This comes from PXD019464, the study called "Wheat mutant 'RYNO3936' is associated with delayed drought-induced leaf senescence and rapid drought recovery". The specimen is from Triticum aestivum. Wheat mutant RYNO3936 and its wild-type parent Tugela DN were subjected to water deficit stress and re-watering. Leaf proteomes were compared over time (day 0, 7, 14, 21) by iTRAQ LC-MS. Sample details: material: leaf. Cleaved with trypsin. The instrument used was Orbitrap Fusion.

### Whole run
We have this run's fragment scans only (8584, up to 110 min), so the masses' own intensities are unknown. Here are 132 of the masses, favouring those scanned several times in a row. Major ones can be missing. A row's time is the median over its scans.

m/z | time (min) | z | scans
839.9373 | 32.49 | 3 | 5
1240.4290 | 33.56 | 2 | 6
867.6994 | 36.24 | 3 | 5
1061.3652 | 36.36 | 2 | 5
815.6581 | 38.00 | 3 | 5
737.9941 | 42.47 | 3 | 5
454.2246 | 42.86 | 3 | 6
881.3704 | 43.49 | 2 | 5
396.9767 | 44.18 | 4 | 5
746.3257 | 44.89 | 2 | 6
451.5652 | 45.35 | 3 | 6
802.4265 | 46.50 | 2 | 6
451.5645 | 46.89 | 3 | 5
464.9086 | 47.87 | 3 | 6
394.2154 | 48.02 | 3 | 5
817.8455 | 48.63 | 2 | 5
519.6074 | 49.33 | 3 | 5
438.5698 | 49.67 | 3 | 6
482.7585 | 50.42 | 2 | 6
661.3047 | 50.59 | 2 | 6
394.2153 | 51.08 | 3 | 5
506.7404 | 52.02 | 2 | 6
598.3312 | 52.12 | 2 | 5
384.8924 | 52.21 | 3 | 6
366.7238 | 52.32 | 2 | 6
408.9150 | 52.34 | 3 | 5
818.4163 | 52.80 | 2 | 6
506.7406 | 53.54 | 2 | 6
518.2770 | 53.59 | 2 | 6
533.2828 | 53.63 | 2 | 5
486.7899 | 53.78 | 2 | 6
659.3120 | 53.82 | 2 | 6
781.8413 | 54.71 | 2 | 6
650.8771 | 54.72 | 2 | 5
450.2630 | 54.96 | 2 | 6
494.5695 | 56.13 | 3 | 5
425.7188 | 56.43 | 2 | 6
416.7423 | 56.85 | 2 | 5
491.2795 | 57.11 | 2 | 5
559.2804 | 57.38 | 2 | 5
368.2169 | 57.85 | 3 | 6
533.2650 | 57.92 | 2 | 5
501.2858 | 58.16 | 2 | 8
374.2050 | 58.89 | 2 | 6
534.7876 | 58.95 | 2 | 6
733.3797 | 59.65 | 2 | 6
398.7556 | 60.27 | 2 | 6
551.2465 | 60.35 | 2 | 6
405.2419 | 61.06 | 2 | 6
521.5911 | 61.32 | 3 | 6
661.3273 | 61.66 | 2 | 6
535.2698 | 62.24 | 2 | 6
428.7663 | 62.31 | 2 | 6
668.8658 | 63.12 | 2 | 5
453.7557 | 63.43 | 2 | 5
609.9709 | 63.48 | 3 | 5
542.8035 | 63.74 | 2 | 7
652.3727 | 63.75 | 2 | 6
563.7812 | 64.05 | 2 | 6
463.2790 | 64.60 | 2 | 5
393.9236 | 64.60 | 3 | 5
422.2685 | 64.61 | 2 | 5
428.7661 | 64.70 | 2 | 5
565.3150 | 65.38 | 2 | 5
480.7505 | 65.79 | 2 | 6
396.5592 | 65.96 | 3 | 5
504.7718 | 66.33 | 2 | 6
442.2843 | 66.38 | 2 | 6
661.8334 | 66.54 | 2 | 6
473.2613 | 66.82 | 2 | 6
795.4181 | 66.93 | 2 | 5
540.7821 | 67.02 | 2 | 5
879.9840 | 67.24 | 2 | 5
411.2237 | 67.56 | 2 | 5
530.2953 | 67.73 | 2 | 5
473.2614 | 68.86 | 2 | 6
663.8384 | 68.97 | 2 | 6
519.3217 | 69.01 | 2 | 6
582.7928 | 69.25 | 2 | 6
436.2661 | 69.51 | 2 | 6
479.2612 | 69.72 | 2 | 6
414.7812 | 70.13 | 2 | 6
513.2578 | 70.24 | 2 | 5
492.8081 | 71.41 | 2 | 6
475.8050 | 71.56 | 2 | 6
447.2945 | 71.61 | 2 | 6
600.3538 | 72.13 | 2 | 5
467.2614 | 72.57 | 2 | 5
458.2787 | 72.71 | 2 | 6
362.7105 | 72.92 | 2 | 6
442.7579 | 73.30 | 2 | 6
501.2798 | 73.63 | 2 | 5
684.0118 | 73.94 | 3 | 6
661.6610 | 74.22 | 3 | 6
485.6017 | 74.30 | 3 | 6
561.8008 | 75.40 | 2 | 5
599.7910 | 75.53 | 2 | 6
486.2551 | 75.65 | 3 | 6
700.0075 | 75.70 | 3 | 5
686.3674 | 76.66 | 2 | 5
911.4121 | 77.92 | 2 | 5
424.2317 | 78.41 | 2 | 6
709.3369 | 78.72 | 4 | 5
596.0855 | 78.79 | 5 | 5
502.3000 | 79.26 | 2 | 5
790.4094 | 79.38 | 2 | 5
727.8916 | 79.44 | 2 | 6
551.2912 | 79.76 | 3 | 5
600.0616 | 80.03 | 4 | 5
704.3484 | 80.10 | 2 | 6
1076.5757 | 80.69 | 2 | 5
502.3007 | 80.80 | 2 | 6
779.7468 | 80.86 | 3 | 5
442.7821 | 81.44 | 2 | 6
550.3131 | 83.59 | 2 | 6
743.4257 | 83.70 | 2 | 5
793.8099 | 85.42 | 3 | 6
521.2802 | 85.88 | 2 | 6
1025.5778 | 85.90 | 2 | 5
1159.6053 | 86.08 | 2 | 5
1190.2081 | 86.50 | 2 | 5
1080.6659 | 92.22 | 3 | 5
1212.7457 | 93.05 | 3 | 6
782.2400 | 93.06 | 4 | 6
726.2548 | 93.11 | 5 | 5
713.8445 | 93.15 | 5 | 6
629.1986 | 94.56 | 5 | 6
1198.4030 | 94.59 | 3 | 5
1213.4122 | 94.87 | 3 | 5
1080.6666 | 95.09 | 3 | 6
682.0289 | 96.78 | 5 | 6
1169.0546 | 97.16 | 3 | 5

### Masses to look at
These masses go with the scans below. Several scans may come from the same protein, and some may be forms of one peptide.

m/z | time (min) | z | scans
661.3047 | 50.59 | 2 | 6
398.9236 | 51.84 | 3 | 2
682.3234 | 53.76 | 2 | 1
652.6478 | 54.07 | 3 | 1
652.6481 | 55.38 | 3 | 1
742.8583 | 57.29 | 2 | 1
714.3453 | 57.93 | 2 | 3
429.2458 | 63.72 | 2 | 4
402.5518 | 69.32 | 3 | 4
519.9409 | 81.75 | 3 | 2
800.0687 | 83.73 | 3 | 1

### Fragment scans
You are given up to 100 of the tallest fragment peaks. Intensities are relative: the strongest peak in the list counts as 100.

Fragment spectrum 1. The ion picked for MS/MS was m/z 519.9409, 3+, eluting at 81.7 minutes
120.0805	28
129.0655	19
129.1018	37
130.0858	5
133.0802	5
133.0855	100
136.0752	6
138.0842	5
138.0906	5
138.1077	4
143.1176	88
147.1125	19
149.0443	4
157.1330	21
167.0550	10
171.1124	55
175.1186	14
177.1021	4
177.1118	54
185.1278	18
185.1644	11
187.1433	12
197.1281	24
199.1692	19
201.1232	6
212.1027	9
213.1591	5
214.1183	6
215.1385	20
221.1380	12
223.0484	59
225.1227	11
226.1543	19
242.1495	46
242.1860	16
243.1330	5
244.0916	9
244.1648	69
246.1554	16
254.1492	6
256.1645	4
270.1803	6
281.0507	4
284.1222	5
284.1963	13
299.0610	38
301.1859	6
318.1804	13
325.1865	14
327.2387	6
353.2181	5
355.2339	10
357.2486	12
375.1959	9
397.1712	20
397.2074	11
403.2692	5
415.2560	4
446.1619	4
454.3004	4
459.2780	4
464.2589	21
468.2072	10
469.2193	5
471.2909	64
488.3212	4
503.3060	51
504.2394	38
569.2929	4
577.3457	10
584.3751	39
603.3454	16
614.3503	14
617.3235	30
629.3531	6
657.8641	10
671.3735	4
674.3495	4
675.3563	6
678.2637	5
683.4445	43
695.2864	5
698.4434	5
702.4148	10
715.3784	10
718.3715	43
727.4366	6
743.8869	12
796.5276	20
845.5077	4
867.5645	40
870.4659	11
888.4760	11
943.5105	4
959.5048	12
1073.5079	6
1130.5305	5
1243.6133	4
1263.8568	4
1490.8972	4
Identified fragments: 120.0805 Imm-F | 129.0655 b2 | 129.1018 y1-H2O | 130.0858 y1-NH3 | 147.1125 y1 | 226.1543 y2-H2O | 244.0916 b3 | 244.1648 y2 | 357.2486 y3 | 629.3531 y10^2 | 657.8641 y11^2 | 695.2864 b7-H2O | 698.4434 y6 | 715.3784 y12^2 | 743.8869 y13^2 | 845.5077 y7
Call: AGDGAFH(cam)FIVEIPK
Estimated probability: 40%
Competing matches: none close

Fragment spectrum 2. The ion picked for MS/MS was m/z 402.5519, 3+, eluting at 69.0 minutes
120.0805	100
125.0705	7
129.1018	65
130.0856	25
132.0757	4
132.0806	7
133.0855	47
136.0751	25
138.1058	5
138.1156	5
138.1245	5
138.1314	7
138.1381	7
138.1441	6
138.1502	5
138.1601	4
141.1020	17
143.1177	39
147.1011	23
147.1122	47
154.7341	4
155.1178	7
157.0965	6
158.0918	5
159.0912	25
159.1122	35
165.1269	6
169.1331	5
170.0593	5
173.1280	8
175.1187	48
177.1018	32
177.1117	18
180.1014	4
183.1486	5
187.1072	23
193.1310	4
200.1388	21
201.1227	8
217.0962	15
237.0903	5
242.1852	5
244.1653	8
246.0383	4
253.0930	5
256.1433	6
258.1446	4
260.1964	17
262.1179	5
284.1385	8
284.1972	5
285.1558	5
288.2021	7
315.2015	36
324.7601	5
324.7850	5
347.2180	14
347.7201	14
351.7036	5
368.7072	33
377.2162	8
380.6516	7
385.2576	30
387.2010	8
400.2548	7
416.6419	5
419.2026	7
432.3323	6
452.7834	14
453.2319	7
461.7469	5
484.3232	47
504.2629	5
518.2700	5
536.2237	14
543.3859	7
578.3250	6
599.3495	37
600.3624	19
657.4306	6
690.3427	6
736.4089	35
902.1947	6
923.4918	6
Identified fragments: 158.0918 y1-NH3 | 159.0912 Imm-W | 159.1122 a2 | 175.1187 y1 | 187.1072 b2 | 193.1310 y3^2 | 288.2021 y2 | 368.7072 y6^2 | 385.2576 y3 | 453.2319 y7-NH3^2 | 461.7469 y7^2 | 484.3232 y4 | 536.2237 internal PWHD | 599.3495 y5 | 736.4089 y6
Call: VSPWHDVPLR
Estimated probability: 99%
Competing matches: none close

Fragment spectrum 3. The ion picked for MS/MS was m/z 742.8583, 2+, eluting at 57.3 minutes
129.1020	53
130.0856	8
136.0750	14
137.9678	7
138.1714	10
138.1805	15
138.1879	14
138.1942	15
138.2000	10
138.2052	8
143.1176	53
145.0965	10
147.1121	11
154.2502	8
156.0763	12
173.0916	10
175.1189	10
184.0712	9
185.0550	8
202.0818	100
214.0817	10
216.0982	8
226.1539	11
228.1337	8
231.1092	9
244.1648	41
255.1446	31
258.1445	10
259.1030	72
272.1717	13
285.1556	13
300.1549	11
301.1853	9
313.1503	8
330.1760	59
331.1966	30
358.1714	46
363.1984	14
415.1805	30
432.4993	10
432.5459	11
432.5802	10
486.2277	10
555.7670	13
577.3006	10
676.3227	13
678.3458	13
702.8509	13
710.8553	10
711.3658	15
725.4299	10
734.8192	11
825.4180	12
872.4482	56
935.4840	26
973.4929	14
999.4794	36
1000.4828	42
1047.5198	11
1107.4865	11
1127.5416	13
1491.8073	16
Identified fragments: 129.1020 y1-H2O | 130.0856 y1-NH3 | 147.1121 y1 | 184.0712 b2-H2O | 202.0818 b2 | 226.1539 y2-H2O | 231.1092 a3 | 244.1648 y2 | 259.1030 b3 | 285.1556 internal GVQ | 330.1760 a4 | 331.1966 y3 | 358.1714 b4 | 486.2277 b5 | 577.3006 y5 | 678.3458 y6 | 710.8553 parent-CH4SO^2 | 825.4180 y7 | 935.4840 y9-CH4SO | 999.4794 y9 | 1000.4828 y9 13C | 1127.5416 y10
Call: (cam)-SGGVQSSFTM(ox)VSPK
Estimated probability: 75%
Competing matches: none close

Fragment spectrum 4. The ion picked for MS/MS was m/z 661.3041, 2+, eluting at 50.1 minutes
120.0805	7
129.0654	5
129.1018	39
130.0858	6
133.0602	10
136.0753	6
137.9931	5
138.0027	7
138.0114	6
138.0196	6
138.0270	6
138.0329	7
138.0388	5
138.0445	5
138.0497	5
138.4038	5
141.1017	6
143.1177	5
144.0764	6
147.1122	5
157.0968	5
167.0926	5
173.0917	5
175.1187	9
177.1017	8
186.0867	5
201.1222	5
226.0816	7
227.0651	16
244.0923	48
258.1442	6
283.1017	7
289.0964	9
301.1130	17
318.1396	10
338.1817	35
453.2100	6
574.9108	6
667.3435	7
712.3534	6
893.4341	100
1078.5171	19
Identified fragments: 136.0753 Imm-Y | 175.1187 y1 | 186.0867 internal QG | 226.0816 b2-H2O | 227.0651 b2-NH3 | 244.0923 b2 | 283.1017 b3-H2O | 301.1130 b3 | 338.1817 y2 | 453.2100 y3 | 667.3435 y5 | 893.4341 y7 | 1078.5171 y9
Call: DQGQPETLDYR
Estimated probability: 99%
Competing matches: none close

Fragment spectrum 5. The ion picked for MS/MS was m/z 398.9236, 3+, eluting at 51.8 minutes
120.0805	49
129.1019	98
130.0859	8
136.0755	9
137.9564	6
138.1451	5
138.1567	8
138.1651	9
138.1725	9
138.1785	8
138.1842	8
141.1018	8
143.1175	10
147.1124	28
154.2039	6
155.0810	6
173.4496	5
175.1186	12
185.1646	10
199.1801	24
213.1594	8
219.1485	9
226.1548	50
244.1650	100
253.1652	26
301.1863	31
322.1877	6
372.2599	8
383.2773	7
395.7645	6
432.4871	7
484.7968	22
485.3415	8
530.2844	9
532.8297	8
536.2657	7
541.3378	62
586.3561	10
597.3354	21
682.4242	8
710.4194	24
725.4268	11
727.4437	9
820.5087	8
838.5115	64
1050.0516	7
Identified fragments: 129.1019 y1-H2O | 130.0859 y1-NH3 | 147.1124 y1 | 199.1801 a2 | 226.1548 y2-H2O | 244.1650 y2 | 372.2599 y3 | 383.2773 b3 | 484.7968 y8^2 | 485.3415 y4 | 532.8297 y9-NH3^2 | 541.3378 y9^2 | 682.4242 a6 | 710.4194 b6
Call: LLRPTELKPK
Estimated probability: 99%
Competing matches: none close

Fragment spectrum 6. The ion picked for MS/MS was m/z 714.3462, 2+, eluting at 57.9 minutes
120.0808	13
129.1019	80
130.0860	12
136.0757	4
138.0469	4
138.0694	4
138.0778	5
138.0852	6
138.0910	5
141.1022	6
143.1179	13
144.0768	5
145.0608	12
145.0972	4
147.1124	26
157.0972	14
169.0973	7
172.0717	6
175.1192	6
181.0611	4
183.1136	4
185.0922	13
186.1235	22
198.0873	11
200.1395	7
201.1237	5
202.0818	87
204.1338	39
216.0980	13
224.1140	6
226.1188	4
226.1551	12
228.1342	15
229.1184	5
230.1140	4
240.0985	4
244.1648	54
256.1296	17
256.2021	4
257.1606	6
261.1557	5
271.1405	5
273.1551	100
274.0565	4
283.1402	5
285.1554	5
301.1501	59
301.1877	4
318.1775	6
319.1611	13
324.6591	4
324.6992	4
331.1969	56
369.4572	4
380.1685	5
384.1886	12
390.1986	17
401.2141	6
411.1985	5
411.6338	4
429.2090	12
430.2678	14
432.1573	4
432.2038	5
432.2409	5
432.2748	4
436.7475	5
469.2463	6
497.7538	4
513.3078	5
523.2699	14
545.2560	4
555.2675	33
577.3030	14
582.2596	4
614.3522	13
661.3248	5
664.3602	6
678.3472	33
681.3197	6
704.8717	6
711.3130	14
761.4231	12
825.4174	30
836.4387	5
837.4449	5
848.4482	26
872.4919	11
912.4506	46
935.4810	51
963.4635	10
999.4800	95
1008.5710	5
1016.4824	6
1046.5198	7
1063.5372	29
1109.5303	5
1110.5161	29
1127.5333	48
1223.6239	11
Identified fragments: 120.0808 Imm-F | 129.1019 y1-H2O | 130.0860 y1-NH3 | 145.0608 b2 | 147.1124 y1 | 157.0972 internal GV | 185.0922 internal SP | 198.0873 internal QS-H2O | 200.1395 internal VQ-CO | 202.0818 b3 | 216.0980 internal QS | 226.1551 y2-H2O | 228.1342 internal VQ | 244.1648 y2 | 273.1551 a4 | 283.1402 b4-H2O | 285.1554 internal GVQ | 301.1501 b4 | 331.1969 y3 | 401.2141 a5 | 411.1985 b5-H2O | 429.2090 b5 | 430.2678 y4 | 555.2675 y10-H2O^2 | 577.3030 y5 | 614.3522 y6-CH4SO | 661.3248 y6-NH3 | 678.3472 y6 | 761.4231 y7-CH4SO | 825.4174 y7 | 848.4482 y8-CH4SO | 912.4506 y8 | 935.4810 y9-CH4SO | 999.4800 y9 | 1063.5372 y10-CH4SO | 1109.5303 y10-H2O | 1110.5161 y10-NH3 | 1127.5333 y10
Call: SGGVQSSFTM(ox)VSPK
Estimated probability: 99%
Competing matches: none close

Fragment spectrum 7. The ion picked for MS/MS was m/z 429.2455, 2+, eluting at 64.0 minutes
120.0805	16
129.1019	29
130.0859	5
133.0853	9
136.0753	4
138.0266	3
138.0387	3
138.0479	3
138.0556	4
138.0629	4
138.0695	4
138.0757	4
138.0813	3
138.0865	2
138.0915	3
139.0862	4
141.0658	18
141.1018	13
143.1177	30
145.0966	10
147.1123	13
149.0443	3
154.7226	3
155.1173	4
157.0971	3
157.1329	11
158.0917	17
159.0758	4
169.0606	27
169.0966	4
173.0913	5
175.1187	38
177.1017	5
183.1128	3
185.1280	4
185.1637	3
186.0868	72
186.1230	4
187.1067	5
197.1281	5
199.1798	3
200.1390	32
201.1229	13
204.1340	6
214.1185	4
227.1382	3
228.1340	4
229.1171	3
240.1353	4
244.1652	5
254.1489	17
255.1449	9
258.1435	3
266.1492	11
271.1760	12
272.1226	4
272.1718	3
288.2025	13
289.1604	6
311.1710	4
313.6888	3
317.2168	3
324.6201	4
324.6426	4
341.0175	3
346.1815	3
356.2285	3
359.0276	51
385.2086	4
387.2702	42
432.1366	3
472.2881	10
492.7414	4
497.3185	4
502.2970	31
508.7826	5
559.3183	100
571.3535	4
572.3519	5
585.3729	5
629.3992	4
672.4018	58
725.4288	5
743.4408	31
Identified fragments: 158.0917 a2 | 169.0606 b2-NH3 | 175.1187 y1 | 186.0868 b2 | 200.1390 internal NI-CO | 228.1340 internal NI | 271.1760 a3 | 272.1226 internal GDV | 288.2025 y2 | 385.2086 y7-NH3^2 | 387.2702 y3 | 502.2970 y4 | 559.3183 y5 | 672.4018 y6
Call: ANIGDVLR
Estimated probability: 99%
Competing matches: none close

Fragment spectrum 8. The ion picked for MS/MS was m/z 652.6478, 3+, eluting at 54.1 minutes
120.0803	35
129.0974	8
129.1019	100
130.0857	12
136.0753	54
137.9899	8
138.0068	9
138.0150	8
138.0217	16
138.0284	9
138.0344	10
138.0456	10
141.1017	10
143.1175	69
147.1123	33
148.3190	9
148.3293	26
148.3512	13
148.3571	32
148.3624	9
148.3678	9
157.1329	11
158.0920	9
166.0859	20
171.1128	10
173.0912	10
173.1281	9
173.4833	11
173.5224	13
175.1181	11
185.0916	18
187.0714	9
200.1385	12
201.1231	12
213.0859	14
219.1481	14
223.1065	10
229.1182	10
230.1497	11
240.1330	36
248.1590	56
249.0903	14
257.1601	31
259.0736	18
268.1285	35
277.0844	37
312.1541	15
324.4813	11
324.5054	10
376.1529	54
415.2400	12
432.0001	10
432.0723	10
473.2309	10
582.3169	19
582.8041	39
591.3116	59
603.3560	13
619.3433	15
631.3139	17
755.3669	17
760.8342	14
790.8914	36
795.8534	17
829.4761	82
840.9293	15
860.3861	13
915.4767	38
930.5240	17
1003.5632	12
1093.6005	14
Identified fragments: 129.1019 y1-H2O | 130.0857 y1-NH3 | 136.0753 Imm-Y | 147.1123 y1 | 173.0912 y3-H2O^2 | 213.0859 b2-CH4SO | 230.1497 y2-H2O | 248.1590 y2 | 249.0903 a2 | 259.0736 b2-H2O | 277.0844 b2 | 312.1541 b3-CH4SO | 376.1529 b3 | 415.2400 y7^2 | 473.2309 y4-H2O | 619.3433 y5 | 631.3139 parent-CH4SO^3 | 755.3669 y13^2 | 790.8914 y14^2 | 829.4761 y7 | 930.5240 y8
Call: M(ox)EVATDEAYTPIKQDTK
Estimated probability: 99%
Competing matches: none close

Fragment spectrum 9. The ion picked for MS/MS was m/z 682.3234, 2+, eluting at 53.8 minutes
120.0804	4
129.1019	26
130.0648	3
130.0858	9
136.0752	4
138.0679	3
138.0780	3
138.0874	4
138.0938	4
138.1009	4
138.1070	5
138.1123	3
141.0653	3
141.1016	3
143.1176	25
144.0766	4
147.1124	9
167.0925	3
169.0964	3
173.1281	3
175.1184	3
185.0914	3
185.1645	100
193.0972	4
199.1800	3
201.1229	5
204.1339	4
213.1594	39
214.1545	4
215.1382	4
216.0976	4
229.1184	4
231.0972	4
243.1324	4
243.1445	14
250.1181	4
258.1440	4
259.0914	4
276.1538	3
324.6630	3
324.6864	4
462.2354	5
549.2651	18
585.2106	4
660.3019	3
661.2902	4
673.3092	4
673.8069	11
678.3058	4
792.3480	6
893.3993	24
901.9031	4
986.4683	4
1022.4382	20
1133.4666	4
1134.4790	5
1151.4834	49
Identified fragments: 129.1019 y1-H2O | 130.0858 y1-NH3 | 147.1124 y1 | 185.1645 a2 | 213.1594 b2 | 215.1382 internal IE-CO | 216.0976 internal TN | 231.0972 internal ET | 243.1324 internal IE | 258.1440 y2-H2O | 259.0914 internal EE | 276.1538 y2 | 462.2354 y3 | 549.2651 y4 | 660.3019 y5-H2O | 673.3092 parent-H2O^2 | 673.8069 parent-NH3^2 | 678.3058 y5 | 792.3480 y6 | 893.3993 y7 | 1022.4382 y8 | 1133.4666 y9-H2O | 1134.4790 y9-H2O 13C | 1151.4834 y9
Call: VIEETNESWEK
Estimated probability: 99%
Competing matches: none close

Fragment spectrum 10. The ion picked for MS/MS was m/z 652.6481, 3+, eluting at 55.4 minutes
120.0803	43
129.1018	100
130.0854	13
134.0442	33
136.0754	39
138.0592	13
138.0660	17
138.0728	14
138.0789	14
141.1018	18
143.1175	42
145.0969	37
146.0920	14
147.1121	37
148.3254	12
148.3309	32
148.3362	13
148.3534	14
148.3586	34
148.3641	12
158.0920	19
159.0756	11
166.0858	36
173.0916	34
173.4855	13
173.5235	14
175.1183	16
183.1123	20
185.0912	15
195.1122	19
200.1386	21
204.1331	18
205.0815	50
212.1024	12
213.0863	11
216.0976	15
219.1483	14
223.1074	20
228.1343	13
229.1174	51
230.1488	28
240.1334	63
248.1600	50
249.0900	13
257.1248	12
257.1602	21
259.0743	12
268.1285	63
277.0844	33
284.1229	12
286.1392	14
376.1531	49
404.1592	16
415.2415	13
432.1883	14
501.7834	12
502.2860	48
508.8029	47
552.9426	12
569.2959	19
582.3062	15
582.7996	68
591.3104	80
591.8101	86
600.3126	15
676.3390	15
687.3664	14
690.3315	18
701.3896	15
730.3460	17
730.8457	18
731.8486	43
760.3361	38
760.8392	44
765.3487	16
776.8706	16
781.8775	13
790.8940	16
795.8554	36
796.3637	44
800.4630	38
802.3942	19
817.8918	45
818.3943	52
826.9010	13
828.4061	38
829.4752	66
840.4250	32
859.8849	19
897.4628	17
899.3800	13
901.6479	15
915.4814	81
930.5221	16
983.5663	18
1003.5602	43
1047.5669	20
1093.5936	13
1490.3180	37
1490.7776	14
The same precursor as scan 8. The peaks in common include scan 8's b2, b3, y1, y2, y7, y7^2, y8 and y14^2.
Identified fragments: 129.1018 y1-H2O | 130.0854 y1-NH3 | 136.0754 Imm-Y | 147.1121 y1 | 173.0916 y3-H2O^2 | 213.0863 b2-CH4SO | 230.1488 y2-H2O | 248.1600 y2 | 249.0900 a2 | 259.0743 b2-H2O | 277.0844 b2 | 376.1531 b3 | 415.2415 y7^2 | 790.8940 y14^2 | 829.4752 y7 | 840.4250 y15^2 | 930.5221 y8 | 1093.5936 y9
Call: M(ox)EVATDEAYTPIKQDTK
Estimated probability: 90%
Competing matches: none close

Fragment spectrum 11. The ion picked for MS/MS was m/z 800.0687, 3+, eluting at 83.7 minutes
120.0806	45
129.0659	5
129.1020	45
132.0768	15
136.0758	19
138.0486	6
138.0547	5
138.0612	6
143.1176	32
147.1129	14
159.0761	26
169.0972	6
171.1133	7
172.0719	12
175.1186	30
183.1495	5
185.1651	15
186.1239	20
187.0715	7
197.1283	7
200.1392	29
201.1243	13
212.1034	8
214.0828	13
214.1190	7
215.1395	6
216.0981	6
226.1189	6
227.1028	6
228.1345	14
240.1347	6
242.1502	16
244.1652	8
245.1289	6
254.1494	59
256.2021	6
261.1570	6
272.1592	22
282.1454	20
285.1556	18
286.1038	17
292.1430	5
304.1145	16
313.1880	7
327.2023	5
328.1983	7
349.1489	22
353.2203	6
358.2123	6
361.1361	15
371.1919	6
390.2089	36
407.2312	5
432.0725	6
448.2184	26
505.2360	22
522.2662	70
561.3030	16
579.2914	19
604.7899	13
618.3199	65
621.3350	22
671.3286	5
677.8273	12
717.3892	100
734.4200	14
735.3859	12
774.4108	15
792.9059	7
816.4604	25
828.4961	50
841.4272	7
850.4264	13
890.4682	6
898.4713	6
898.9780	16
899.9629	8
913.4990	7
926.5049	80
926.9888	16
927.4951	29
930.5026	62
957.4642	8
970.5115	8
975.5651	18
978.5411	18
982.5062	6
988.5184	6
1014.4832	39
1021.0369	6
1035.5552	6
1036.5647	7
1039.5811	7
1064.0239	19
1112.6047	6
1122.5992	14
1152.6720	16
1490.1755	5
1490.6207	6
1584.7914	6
Identified fragments: 120.0806 Imm-F | 159.0761 b2 | 175.1186 y1 | 244.1652 a3 | 254.1494 b3-H2O | 272.1592 b3 | 327.2023 internal LVN | 353.2203 b4-H2O | 621.3350 y11^2 | 735.3859 y13^2 | 792.9059 y14^2 | 828.4961 y8 | 841.4272 y15-H2O^2 | 850.4264 y15^2 | 899.9629 y16^2 | 957.4642 y17^2 | 975.5651 y9 | 1014.4832 y18^2 | 1064.0239 y19^2 | 1112.6047 y10 | 1584.7914 y14
Call: ASLVNDVDDVEEHFPGTLTAIR
Estimated probability: 99%
Competing matches: none close

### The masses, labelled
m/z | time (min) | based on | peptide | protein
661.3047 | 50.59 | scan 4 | DQGQPETLDYR | inorganic diphosphatase (A0A9R1L7T6)
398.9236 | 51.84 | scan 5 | LLRPTELKPK | inorganic diphosphatase (A0A9R1L7T6)
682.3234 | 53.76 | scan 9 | VIEETNESWEK | inorganic diphosphatase (A0A9R1L7T6)
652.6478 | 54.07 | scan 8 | M(ox)EVATDEAYTPIKQDTK | inorganic diphosphatase (A0A9R1L7T6)
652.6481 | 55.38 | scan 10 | M(ox)EVATDEAYTPIKQDTK | inorganic diphosphatase (A0A9R1L7T6)
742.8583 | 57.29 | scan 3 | (cam)-SGGVQSSFTM(ox)VSPK (uncertain) | 60S acidic ribosomal protein P3 (A0A3B6TNZ4), if the peptide is right
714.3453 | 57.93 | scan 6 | SGGVQSSFTM(ox)VSPK | 60S acidic ribosomal protein P3 (A0A3B6TNZ4)
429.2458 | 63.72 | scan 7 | ANIGDVLR | inorganic diphosphatase (A0A9R1L7T6)
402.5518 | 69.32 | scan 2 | VSPWHDVPLR | inorganic diphosphatase (A0A9R1L7T6)
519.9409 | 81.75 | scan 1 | AGDGAFH(cam)FIVEIPK (only a guess) | inorganic diphosphatase (A0A9R1L7T6), if the peptide is right
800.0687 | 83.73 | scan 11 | ASLVNDVDDVEEHFPGTLTAIR | inorganic diphosphatase (A0A9R1L7T6)

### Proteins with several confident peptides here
- Scans 2, 4, 5, 7, 8, 9, 10 and 11: 7 peptides of inorganic diphosphatase (CFC21_084689, A0A9R1L7T6). These scans cover residues 46-66, 77-86, 106-122, 174-181, 210-231 and 263-273 of its 287 residues. Scan 1 may belong here too.